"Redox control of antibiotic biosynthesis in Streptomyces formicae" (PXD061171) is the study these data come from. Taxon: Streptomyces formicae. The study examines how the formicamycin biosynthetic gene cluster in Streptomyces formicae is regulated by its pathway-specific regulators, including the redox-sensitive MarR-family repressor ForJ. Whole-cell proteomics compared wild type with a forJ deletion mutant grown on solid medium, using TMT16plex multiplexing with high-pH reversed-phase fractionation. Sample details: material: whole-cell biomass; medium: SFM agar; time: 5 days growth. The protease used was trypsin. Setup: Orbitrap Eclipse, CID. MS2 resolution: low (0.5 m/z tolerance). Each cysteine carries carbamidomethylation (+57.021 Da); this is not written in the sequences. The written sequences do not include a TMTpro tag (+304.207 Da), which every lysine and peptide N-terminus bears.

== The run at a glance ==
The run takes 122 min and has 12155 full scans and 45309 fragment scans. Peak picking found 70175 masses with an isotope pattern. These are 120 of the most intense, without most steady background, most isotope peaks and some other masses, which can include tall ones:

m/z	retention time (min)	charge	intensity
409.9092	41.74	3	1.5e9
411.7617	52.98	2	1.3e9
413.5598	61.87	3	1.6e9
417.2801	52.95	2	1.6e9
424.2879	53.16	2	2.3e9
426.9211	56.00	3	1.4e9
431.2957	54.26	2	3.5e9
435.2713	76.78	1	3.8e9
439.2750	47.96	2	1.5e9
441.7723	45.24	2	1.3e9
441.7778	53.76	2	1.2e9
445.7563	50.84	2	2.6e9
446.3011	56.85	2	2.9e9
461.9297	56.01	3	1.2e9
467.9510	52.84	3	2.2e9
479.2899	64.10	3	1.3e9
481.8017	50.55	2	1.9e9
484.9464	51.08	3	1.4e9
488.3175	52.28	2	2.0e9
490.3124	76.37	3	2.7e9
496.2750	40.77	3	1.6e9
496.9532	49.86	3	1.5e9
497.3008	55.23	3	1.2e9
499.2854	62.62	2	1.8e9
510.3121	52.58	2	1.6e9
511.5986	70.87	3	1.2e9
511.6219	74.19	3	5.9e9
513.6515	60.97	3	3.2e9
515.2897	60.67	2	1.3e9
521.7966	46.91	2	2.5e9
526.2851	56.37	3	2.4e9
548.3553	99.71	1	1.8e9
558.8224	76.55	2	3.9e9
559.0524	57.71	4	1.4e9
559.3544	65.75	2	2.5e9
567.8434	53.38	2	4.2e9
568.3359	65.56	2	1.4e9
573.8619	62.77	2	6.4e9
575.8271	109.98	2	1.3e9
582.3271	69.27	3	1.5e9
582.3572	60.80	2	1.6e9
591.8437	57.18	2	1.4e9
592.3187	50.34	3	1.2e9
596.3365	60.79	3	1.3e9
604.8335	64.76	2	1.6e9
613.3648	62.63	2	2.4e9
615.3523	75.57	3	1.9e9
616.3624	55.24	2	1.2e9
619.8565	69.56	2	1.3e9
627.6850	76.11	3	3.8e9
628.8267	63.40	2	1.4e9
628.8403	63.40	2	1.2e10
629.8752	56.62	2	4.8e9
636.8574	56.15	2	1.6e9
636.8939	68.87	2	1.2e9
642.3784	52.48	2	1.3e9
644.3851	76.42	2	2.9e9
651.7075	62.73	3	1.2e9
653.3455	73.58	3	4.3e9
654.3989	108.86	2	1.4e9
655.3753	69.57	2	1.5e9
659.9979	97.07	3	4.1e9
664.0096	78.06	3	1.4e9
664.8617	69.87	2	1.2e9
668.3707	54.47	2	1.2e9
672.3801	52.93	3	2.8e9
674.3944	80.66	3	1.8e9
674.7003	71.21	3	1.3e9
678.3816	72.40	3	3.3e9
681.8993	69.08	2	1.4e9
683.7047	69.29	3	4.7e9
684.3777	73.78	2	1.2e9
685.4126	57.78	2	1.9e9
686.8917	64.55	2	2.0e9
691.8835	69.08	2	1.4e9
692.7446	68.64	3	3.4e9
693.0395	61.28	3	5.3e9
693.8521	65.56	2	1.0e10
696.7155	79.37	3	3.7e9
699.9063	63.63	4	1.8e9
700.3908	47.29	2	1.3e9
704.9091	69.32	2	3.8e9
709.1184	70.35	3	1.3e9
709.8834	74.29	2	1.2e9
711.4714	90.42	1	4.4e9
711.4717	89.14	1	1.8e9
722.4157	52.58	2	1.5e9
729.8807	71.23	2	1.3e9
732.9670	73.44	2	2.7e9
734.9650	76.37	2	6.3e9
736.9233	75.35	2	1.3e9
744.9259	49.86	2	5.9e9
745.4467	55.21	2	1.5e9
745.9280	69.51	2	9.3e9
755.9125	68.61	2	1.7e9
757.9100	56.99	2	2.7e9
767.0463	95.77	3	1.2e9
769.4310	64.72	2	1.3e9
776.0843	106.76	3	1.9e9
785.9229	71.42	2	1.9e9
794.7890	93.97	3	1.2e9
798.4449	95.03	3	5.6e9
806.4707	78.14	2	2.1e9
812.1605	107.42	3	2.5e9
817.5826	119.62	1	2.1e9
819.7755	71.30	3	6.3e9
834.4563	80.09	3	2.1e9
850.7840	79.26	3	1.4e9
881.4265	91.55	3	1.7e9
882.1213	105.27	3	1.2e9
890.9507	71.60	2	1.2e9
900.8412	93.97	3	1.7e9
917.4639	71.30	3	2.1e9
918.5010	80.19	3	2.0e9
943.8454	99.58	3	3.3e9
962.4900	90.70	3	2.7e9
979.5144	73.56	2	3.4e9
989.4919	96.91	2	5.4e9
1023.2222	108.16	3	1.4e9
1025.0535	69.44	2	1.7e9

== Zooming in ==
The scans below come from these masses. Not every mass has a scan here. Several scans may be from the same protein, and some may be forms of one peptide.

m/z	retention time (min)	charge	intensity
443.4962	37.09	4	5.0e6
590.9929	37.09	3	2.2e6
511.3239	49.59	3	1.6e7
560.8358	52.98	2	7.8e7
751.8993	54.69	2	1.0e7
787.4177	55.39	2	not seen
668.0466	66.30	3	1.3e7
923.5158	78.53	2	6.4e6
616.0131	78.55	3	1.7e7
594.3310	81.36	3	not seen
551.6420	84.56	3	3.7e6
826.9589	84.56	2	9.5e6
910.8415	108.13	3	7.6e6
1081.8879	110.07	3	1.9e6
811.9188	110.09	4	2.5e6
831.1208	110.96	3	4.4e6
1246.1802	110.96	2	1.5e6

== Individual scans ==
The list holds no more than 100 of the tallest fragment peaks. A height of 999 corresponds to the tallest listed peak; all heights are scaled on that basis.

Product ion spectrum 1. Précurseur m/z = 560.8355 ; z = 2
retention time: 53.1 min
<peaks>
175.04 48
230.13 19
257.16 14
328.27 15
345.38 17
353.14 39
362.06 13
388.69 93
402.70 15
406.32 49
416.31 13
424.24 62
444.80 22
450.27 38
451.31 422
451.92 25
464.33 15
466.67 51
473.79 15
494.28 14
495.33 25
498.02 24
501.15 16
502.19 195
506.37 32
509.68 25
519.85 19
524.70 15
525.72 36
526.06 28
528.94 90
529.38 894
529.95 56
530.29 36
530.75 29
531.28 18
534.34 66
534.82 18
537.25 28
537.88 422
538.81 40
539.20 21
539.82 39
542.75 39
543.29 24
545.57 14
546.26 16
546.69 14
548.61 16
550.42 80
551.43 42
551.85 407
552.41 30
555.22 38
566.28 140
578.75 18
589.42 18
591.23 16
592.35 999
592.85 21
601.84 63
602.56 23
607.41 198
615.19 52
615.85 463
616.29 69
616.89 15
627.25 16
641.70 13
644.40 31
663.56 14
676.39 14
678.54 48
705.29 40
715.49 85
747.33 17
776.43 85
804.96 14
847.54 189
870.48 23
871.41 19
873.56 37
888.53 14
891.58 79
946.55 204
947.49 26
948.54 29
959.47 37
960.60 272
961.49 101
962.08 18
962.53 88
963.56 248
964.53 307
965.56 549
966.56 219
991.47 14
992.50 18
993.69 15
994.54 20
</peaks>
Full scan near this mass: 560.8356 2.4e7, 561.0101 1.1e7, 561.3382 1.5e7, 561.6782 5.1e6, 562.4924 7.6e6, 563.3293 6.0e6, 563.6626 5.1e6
Leading candidate: TADLAAVR
Posterior probability: 99%
Ion assignments:
ion	m/z
y_1	175.04
b_1	406.32
y_5	529.38
prec-H2O^2	551.85
b_3	592.35
y_6	644.40
y_7	715.49
b_5	776.43
b_6	847.54
b_7	946.55
b_7 iso1	947.49

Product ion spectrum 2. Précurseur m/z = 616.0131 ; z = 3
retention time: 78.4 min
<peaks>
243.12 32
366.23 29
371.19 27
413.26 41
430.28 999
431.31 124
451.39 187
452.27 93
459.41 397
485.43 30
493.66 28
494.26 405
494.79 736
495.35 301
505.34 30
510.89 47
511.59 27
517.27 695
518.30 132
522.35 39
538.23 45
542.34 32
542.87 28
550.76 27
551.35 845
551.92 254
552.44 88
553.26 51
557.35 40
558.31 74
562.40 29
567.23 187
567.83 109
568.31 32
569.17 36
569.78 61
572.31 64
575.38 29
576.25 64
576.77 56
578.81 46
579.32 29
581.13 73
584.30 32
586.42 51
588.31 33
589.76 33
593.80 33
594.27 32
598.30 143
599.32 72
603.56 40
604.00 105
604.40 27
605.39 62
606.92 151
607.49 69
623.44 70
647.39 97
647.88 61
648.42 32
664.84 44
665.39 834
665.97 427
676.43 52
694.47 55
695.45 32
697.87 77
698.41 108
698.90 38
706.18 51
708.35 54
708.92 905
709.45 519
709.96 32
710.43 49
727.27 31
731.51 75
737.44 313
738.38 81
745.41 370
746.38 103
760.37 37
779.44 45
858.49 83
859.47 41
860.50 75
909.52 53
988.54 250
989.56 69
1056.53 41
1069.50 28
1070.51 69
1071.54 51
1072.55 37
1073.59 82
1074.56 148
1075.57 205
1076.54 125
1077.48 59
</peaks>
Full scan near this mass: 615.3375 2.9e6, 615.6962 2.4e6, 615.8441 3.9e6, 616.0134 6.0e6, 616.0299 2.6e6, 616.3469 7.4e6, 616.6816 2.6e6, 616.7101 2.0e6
Leading candidate: AEIIEGAIEVSPTGR
Posterior probability: 99%
Ion assignments:
ion	m/z
y_4	430.28
y_4 iso1	431.31
b_6^2	459.41
y_10^2	494.26
b_7^2	494.79
b_2	505.34
y_5	517.27
y_5 iso1	518.30
b_8^2	551.35
y_6-H2O	598.30
b_9-H2O^2	606.92
b_10^2	665.39
b_11^2	708.92
b_4	731.51
y_7	745.41
y_7 iso1	746.38
y_8	858.49
y_8 iso1	859.47
b_5	860.50
b_7	988.54
b_7 iso1	989.56

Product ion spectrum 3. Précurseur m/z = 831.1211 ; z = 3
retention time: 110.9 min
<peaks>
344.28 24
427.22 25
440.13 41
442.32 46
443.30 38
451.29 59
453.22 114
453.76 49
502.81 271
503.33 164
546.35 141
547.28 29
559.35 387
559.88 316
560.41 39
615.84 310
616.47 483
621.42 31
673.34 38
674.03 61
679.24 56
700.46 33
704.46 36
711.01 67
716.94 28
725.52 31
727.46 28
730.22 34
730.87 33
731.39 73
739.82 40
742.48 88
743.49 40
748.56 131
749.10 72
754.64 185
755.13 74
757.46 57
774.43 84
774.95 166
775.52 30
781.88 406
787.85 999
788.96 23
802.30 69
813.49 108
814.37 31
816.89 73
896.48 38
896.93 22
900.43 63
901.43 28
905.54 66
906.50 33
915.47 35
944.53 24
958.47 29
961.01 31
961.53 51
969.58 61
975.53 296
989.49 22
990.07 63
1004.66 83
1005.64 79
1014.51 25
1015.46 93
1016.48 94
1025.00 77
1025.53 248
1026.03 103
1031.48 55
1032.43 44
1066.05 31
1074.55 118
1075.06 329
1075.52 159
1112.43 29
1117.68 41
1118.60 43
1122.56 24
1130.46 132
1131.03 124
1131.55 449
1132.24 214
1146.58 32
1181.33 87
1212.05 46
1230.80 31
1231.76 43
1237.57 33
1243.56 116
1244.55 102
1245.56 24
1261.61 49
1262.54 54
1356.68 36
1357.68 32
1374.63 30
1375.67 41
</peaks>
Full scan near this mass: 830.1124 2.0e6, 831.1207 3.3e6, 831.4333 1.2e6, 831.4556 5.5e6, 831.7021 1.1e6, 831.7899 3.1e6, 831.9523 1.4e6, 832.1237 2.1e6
Leading candidate: AGIPVYVIIDDSDEEGAVLVL
Posterior probability: 90%
Ion assignments:
ion	m/z
y_3	344.28
b_7^2	502.81
b_3	546.35
b_3 iso1	547.28
b_8^2	559.35
b_9^2	615.84
y_7	700.46
b_5	742.48
b_5 iso1	743.49
b_12^2	774.43
b_6	905.54
b_6 iso1	906.50
y_9	944.53
b_7	1004.66
y_10	1031.48
y_10 iso1	1032.43
b_18^2	1074.55
b_8	1117.68
b_19^2	1131.55
y_11	1146.58
b_9	1230.80
y_12-H2O	1243.56
y_12-H2O iso1	1244.55
y_12	1261.61
y_13	1374.63

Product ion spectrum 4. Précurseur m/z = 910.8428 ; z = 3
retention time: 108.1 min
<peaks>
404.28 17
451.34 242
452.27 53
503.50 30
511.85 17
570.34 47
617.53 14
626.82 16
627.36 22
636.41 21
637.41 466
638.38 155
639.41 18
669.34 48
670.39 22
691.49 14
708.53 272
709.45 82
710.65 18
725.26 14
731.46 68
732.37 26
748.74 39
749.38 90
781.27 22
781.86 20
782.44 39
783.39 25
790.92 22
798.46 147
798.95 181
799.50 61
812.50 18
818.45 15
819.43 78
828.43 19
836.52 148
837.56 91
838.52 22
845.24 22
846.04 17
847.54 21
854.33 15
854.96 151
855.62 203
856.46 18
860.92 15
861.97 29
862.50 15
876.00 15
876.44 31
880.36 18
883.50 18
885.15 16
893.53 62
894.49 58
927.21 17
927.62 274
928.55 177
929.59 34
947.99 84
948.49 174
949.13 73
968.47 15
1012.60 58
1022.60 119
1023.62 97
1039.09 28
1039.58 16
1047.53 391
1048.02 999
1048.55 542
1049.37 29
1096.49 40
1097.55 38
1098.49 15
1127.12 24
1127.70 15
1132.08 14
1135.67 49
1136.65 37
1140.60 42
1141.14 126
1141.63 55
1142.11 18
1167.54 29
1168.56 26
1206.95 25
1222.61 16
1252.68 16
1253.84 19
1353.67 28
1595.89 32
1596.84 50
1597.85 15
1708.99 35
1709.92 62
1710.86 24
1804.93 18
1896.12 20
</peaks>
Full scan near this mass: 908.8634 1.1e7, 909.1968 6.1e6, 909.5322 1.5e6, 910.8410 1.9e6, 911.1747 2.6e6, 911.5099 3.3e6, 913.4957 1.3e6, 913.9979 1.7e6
Leading candidate: VVNNPVPDLDEVLWQAWK
Posterior probability: 99%
Ion assignments:
ion	m/z
b_1	404.28
y_1	451.34
y_1 iso1	452.27
b_2	503.50
y_2	637.41
y_2 iso1	638.38
y_3	708.53
y_3 iso1	709.45
b_4	731.46
b_4 iso1	732.37
b_11^2	749.38
b_12^2	798.46
y_4-NH3	819.43
y_4	836.52
y_4 iso1	837.56
b_13^2	854.96
y_12-H2O^2	893.53
b_6	927.62
b_6 iso1	928.55
b_14^2	948.49
y_5	1022.60
y_5 iso1	1023.62
b_16^2	1048.02
y_15-H2O^2	1048.55
y_6	1135.67
y_6 iso1	1136.65
b_17^2	1140.60
b_12	1595.89
b_13	1708.99

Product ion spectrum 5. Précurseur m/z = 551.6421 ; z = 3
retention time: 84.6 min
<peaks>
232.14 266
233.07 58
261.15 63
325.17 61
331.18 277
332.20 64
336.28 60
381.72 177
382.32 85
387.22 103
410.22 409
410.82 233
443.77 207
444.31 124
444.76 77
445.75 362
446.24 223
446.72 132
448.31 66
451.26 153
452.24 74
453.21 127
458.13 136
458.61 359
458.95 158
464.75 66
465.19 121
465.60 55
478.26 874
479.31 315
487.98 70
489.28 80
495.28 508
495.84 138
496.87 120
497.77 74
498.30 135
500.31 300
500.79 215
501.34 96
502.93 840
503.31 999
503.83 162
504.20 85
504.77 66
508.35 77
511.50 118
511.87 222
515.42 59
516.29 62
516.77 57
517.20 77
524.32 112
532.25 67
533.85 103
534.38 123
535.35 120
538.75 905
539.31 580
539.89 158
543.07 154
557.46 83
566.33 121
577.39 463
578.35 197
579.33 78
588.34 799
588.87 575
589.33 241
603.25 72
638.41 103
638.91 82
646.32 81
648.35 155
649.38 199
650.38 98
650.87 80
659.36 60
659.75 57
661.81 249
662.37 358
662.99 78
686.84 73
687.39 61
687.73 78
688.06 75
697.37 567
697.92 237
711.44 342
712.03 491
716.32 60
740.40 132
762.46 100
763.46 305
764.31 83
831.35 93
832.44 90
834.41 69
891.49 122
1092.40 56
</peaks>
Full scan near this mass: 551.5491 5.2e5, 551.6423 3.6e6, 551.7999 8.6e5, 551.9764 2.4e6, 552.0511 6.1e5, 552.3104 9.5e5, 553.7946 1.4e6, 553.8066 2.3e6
Leading candidate: ALCLGADAVFVGR
Posterior probability: 99%
Ion assignments:
ion	m/z
y_2	232.14
y_3	331.18
y_7^2	382.32
b_6^2	445.75
y_4	478.26
y_4 iso1	479.31
b_2	489.28
y_10^2	502.93
b_8^2	538.75
y_5	577.39
y_5 iso1	578.35
b_9^2	588.34
y_6	648.35
b_3	649.38
b_3 iso1	650.38
b_10^2	661.81
b_11^2	711.44
b_12^2	740.40
b_4	762.46
y_7	763.46
y_7 iso1	764.31
y_8	834.41
y_9	891.49

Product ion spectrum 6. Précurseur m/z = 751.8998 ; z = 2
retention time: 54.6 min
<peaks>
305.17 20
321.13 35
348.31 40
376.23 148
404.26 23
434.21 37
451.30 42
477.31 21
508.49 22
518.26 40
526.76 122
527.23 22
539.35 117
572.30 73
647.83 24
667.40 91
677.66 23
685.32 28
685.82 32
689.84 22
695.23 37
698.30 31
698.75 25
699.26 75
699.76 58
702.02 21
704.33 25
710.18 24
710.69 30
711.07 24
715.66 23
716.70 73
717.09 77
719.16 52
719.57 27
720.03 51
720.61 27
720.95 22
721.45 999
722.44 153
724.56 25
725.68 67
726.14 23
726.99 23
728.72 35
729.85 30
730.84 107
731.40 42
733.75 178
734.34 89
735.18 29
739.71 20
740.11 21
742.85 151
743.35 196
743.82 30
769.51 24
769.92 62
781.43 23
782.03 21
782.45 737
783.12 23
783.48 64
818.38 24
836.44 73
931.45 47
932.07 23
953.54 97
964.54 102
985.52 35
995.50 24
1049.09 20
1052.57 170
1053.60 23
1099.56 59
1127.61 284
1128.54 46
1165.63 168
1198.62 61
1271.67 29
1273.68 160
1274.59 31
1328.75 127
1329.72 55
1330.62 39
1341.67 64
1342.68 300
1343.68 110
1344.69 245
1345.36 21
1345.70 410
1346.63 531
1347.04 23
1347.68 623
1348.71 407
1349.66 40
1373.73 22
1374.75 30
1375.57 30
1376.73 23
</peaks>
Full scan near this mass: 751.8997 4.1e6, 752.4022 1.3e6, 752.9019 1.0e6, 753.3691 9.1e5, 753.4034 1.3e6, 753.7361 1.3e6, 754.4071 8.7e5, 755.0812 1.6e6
Leading candidate: AYQDGNVIYR
Posterior probability: 99%
Ion assignments:
ion	m/z
a_1	348.31
b_1	376.23
y_3	451.30
b_2	539.35
b_3	667.40
y_6	721.45
y_6 iso1	722.44
prec-H2O^2	742.85
b_4	782.45
y_7-H2O	818.38
y_7	836.44
b_6	953.54
y_8	964.54
b_7	1052.57
b_7 iso1	1053.60
y_9	1127.61
y_9 iso1	1128.54
b_8	1165.63
b_9	1328.75
b_9 iso1	1329.72

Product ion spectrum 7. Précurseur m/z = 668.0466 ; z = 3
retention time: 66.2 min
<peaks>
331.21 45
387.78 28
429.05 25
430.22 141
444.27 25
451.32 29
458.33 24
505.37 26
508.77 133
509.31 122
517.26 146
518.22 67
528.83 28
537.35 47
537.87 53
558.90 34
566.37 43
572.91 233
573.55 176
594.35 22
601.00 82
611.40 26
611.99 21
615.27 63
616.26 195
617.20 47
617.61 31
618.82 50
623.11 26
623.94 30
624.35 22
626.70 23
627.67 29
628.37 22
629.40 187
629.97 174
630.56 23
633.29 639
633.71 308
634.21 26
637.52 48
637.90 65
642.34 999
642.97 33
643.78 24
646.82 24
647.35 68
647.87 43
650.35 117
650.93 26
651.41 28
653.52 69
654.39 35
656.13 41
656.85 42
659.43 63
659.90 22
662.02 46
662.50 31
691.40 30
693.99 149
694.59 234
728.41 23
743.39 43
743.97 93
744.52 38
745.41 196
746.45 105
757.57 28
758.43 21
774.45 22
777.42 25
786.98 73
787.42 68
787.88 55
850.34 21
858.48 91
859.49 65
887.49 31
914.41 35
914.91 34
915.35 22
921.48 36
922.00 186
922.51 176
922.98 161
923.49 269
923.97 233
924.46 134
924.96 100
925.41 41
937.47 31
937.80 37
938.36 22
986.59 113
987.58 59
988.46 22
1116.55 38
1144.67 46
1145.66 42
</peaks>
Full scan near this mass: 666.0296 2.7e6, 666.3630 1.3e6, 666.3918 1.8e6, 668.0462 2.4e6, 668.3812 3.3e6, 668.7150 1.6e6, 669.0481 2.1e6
Relative to scan 2, the neutral mass is about 156.10 Da heavier. Shared peaks include that scan's y_4, y_5, y_7 and y_8. Shifted by that mass, divided by the ion's charge: scan 2's b_4 to 887.49 (b_5 here), b_7 to 1144.67 (b_8 here), b_7^2 to 572.91 (b_8^2 here), b_8^2 to 629.40 (b_9^2 here).
Leading candidate: RAEIIEGAIEVSPTGR
Posterior probability: 99%
Ion assignments:
ion	m/z
y_4	430.22
b_6^2	508.77
y_5	517.26
y_5 iso1	518.22
b_8^2	572.91
y_6	616.26
y_6 iso1	617.20
b_9^2	629.40
a_3	633.29
b_10^2	693.99
y_7	745.41
y_7 iso1	746.45
b_4	774.45
y_8	858.48
b_5	887.49
y_10	986.59
y_10 iso1	987.58
b_8	1144.67

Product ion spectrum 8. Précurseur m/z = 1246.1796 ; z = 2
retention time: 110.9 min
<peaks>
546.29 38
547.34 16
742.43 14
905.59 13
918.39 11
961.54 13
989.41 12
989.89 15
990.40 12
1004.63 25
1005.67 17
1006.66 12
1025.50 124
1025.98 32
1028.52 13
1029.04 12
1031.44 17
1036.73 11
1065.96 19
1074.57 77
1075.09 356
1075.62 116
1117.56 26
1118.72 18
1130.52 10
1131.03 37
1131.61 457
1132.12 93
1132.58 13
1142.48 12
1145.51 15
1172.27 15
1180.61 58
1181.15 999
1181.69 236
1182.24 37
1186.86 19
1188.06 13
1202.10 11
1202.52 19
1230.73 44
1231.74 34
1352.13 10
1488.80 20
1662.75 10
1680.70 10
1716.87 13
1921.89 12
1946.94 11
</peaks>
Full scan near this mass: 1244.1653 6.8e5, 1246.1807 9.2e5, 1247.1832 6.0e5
Same neutral mass as scan 3, at another charge and at about the same time. The peaks in common include that scan's b_3, b_7, b_8 and b_9.
Leading candidate: AGIPVYVIIDDSDEEGAVLVL
Posterior probability: 90%
Ion assignments:
ion	m/z
b_3	546.29
b_3 iso1	547.34
b_7	1004.63
b_7 iso1	1005.67
b_8	1117.56
b_8 iso1	1118.72
b_9	1230.73
b_9 iso1	1231.74

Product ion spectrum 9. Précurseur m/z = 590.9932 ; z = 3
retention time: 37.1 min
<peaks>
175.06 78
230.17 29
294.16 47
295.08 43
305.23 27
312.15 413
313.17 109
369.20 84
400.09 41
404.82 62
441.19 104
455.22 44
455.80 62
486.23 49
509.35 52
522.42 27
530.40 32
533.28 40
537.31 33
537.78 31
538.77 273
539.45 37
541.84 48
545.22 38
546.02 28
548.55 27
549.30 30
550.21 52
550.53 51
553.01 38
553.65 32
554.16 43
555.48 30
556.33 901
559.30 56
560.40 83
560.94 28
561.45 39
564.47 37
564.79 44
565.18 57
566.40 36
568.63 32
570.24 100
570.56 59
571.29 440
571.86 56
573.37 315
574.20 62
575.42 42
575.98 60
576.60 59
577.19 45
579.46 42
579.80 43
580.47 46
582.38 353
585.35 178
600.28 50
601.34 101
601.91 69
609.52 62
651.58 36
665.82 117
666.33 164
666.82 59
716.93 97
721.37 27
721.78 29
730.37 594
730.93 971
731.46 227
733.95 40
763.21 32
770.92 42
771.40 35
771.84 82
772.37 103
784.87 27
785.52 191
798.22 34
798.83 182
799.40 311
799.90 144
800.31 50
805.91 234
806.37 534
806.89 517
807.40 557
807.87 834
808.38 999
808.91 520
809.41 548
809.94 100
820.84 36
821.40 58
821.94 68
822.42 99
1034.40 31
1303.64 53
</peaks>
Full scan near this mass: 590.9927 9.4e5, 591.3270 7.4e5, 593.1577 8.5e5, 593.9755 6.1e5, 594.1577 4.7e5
Leading candidate: KATYEEEHR
Posterior probability: 99%
Ion assignments:
ion	m/z
y_1	175.06
y_2-H2O	294.16
y_2	312.15
b_1^2	369.20
y_3	441.19
y_4	570.24
prec-H2O^3	585.35
b_5^2	601.34
b_6^2	666.33
b_7^2	730.37
b_8^2	799.40
b_2	808.38
y_8	1034.40

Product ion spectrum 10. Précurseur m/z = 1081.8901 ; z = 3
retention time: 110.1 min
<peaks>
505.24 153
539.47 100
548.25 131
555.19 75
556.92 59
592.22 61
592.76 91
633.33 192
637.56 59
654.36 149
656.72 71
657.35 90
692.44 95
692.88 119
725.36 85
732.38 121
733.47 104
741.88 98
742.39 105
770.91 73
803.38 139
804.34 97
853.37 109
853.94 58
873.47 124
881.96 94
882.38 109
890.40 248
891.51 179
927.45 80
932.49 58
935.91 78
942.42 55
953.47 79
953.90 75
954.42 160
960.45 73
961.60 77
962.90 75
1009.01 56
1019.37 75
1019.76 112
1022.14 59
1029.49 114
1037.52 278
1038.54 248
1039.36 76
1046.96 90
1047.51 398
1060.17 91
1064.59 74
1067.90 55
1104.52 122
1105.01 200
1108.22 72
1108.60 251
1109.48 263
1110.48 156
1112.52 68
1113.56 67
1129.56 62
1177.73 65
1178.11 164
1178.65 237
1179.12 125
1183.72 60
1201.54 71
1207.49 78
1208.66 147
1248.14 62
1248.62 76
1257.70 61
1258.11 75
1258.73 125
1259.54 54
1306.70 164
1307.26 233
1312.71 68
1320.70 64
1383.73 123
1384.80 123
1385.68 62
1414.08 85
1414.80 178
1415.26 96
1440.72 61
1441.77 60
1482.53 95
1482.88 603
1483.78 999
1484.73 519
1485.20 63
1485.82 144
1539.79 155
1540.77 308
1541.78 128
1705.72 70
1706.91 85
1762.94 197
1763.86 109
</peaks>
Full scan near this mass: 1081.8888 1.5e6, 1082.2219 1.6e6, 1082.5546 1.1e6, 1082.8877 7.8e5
Leading candidate: YAPFESLAEAVGPDTALVAFSAVQSADGR
Posterior probability: 99%
Ion assignments:
ion	m/z
y_5	505.24
b_2	539.47
y_6	633.33
y_7	732.38
y_8	803.38
y_17^2	853.37
y_9-NH3	873.47
y_9	890.40
y_9 iso1	891.51
b_15^2	927.45
b_16-H2O^2	953.47
y_21-H2O^2	1022.14
y_10	1037.52
y_11	1108.60
b_7	1112.52
b_20^2	1178.11
b_8	1183.72
y_12	1207.49
b_9	1312.71
y_13	1320.70
b_10	1383.73
b_10 iso1	1384.80
b_25^2	1414.08
b_11	1482.88
b_12	1539.79

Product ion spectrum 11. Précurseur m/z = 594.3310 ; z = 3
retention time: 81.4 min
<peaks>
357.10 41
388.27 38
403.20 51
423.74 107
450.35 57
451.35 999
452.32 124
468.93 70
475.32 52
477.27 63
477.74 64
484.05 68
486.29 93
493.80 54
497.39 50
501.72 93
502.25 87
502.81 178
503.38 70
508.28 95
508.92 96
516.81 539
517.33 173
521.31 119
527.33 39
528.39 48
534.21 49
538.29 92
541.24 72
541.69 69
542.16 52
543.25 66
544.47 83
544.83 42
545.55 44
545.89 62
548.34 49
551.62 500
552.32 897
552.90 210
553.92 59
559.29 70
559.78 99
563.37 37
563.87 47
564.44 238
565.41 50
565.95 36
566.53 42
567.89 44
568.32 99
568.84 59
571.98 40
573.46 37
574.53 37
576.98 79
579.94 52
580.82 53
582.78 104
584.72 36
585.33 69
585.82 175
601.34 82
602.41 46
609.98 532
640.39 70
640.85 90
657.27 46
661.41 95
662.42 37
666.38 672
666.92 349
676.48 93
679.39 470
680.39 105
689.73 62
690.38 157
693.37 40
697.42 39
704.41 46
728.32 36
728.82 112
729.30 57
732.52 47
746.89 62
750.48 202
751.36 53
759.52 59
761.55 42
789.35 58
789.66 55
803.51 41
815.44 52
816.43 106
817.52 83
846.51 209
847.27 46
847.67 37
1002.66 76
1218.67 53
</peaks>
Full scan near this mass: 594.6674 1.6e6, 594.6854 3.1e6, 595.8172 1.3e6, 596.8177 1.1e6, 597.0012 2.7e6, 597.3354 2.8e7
Leading candidate: no peptide assigned

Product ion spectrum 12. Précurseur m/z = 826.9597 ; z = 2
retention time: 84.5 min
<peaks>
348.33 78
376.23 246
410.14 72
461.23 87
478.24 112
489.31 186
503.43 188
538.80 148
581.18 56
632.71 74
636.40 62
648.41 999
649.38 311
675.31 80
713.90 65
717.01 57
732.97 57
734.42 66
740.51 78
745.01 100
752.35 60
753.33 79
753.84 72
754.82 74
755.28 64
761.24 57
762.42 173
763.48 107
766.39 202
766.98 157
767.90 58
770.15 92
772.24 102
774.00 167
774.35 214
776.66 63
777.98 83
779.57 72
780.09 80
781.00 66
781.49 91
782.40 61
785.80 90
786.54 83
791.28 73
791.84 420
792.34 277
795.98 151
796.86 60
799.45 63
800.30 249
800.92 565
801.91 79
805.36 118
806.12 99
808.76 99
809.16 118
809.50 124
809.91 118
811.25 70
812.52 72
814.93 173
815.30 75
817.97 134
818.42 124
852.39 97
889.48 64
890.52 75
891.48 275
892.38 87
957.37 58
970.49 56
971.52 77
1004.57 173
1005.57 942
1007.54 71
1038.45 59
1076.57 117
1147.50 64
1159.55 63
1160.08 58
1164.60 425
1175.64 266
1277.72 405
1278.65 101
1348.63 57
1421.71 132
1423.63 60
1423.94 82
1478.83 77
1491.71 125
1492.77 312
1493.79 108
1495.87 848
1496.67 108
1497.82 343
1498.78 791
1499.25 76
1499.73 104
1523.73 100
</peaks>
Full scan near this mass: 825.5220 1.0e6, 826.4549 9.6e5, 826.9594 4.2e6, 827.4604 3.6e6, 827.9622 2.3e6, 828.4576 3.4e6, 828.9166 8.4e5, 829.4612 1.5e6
The same neutral mass as scan 5, in a different charge state and at about the same time. Shared peaks include scan 5's b_2, b_4, y_4, y_6 and y_9.
Leading candidate: ALCLGADAVFVGR
Posterior probability: 99%
Ion assignments:
ion	m/z
a_1	348.33
b_1	376.23
y_4-NH3 or a_2	461.23
y_4	478.24
b_2	489.31
y_6	648.41
a_4	734.42
b_4	762.42
prec-H2O^2	817.97
b_6	890.52
y_9	891.48
y_9 iso1	892.38
y_10	1004.57
b_7	1005.57
b_8	1076.57
y_11-NH3	1147.50
y_11	1164.60
b_9	1175.64
y_12	1277.72
y_12 iso1	1278.65
b_11	1421.71
b_12	1478.83

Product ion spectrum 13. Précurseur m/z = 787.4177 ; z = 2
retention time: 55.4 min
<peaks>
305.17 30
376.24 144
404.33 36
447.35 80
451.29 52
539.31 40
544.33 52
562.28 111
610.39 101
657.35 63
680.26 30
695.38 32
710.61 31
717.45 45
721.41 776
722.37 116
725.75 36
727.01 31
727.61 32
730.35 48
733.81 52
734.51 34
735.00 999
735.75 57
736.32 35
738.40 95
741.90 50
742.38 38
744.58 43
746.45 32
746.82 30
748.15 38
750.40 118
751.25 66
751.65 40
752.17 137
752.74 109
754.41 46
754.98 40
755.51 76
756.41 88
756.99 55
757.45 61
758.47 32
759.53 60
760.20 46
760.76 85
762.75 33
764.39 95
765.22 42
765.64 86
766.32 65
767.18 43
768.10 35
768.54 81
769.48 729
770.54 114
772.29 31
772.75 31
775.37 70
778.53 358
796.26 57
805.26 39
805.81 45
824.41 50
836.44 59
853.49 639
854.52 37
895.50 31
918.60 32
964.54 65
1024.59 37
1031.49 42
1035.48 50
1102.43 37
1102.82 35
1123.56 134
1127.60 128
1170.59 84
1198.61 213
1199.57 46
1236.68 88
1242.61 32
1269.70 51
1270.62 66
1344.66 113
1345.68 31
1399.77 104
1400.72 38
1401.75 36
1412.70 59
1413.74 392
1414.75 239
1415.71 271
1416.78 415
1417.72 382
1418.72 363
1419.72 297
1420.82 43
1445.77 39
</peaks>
Compared with scan 6, the neutral mass is about 71.04 Da heavier. The peaks in common include scan 6's b_1, y_3, y_6, y_8 and y_9. Shifted by that mass: scan 6's b_2 to 610.39 (b_3 here), b_3 to 738.40 (b_4 here), b_4 to 853.49 (b_5 here), b_6 to 1024.59 (b_7 here), b_7 to 1123.56 (b_8 here).
Leading candidate: AAYQDGNVIYR
Posterior probability: 99%
Ion assignments:
ion	m/z
b_1	376.24
b_2	447.35
y_3	451.29
b_3	610.39
y_6	721.41
y_6 iso1	722.37
b_4	738.40
prec-H2O^2	778.53
b_5	853.49
b_5 iso1	854.52
y_8	964.54
b_7	1024.59
b_8	1123.56
y_9	1127.60
y_10	1198.61
y_10 iso1	1199.57
b_9	1236.68
b_10	1399.77
b_10 iso1	1400.72

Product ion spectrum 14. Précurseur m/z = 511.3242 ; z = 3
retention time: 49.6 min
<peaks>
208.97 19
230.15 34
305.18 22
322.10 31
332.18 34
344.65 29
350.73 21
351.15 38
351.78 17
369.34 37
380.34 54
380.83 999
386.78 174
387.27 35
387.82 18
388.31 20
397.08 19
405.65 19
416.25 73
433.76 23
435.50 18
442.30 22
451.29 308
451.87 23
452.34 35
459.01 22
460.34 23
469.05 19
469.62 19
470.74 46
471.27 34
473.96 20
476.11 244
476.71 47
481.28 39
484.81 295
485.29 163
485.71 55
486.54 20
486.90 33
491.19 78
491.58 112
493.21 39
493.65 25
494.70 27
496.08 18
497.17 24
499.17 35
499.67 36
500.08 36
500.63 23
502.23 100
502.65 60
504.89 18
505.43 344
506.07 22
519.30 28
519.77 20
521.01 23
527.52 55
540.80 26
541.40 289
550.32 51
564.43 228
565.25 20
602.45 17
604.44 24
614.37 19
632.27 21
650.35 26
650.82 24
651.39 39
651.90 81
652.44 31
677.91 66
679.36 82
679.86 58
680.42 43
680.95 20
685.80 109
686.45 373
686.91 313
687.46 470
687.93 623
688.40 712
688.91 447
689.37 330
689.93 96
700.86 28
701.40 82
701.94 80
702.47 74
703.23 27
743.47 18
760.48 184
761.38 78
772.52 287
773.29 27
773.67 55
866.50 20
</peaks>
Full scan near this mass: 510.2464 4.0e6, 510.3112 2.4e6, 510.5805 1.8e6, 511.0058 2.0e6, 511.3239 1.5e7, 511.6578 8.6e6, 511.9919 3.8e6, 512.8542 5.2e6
Leading candidate: RALDAHLK
Posterior probability: 98%
Ion assignments:
ion	m/z
b_4^2	380.83
y_4^2	386.78
y_1	451.29
b_6^2	484.81
prec-H2O^3	505.43
b_7^2	541.40
y_2	564.43
y_2 iso1	565.25
y_3	701.40
b_4	760.48
b_4 iso1	761.38
y_4	772.52

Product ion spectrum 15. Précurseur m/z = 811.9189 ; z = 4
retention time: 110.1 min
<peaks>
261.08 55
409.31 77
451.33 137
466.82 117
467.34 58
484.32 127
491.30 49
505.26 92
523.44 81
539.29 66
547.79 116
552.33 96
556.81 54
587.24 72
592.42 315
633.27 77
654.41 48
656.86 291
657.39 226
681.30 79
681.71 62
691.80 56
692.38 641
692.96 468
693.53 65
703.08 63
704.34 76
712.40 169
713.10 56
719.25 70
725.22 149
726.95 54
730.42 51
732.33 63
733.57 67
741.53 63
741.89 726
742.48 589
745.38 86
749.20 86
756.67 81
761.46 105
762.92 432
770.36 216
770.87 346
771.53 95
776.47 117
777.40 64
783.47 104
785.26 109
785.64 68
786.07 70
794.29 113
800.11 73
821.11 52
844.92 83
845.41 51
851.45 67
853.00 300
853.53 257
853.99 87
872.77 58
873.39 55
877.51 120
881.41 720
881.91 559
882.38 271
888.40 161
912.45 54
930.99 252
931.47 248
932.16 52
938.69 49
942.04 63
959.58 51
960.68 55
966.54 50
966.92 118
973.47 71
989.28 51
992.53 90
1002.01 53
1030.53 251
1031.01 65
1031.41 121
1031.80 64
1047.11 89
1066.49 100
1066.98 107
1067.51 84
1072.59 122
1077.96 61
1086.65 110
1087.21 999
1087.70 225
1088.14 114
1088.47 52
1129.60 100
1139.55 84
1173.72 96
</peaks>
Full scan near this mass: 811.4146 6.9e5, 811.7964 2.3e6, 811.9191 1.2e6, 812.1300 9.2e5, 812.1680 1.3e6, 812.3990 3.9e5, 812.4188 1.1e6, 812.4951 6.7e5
Leading candidate: YAPFESLAEAVGPDTALVAFSAVQSADGR at M+1
Posterior probability: 90%
Ion assignments:
ion	m/z
y_5	505.26
b_2	539.29
b_8^2	592.42
y_6	633.27
b_10^2	692.38
y_7	732.33
b_11^2	741.89
b_4	783.47
y_17^2	853.00
y_18^2	881.41
b_5	912.45
y_19^2	930.99
y_20^2	966.92
y_21^2	1031.01
y_22^2	1066.98

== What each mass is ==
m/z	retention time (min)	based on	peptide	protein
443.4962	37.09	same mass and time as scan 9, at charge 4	KATYEEEHR	Putative restriction endonuclease domain-containing protein (A0A291Q9G7)
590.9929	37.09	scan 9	KATYEEEHR	Putative restriction endonuclease domain-containing protein (A0A291Q9G7)
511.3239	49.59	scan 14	RALDAHLK	Putative restriction endonuclease domain-containing protein (A0A291Q9G7)
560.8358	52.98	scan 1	TADLAAVR	Cysteine desulfurase (A0A291Q5P6)
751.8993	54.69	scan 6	AYQDGNVIYR	Putative restriction endonuclease domain-containing protein (A0A291Q9G7)
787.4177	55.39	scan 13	AAYQDGNVIYR	Putative restriction endonuclease domain-containing protein (A0A291Q9G7)
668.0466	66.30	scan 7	RAEIIEGAIEVSPTGR	Putative restriction endonuclease domain-containing protein (A0A291Q9G7)
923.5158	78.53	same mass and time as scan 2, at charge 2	AEIIEGAIEVSPTGR	Putative restriction endonuclease domain-containing protein (A0A291Q9G7)
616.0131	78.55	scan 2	AEIIEGAIEVSPTGR	Putative restriction endonuclease domain-containing protein (A0A291Q9G7)
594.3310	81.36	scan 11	unknown	-
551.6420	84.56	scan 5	ALCLGADAVFVGR	L-lactate dehydrogenase (A0A291QJ43)
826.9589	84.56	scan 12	ALCLGADAVFVGR	L-lactate dehydrogenase (A0A291QJ43)
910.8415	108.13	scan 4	VVNNPVPDLDEVLWQAWK	Putative restriction endonuclease domain-containing protein (A0A291Q9G7)
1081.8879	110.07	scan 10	YAPFESLAEAVGPDTALVAFSAVQSADGR	Cysteine desulfurase (A0A291Q5P6)
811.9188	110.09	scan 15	YAPFESLAEAVGPDTALVAFSAVQSADGR at M+1	Cysteine desulfurase (A0A291Q5P6)
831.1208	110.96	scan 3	AGIPVYVIIDDSDEEGAVLVL	Putative restriction endonuclease domain-containing protein (A0A291Q9G7)
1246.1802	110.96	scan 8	AGIPVYVIIDDSDEEGAVLVL	Putative restriction endonuclease domain-containing protein (A0A291Q9G7)

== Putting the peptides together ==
- Scans 1, 10 and 15: 2 peptides of Cysteine desulfurase (KY5_1785c, A0A291Q5P6). These scans cover residues 118-154 of its 348 residues.
- Scans 2, 3, 4, 6, 7, 8, 9, 13 and 14: 8 peptides of Putative restriction endonuclease domain-containing protein (KY5_3333c, A0A291Q9G7). These scans cover residues 11-28, 37-52, 64-71, 76-86, 145-165 and 172-180 of its 206 residues.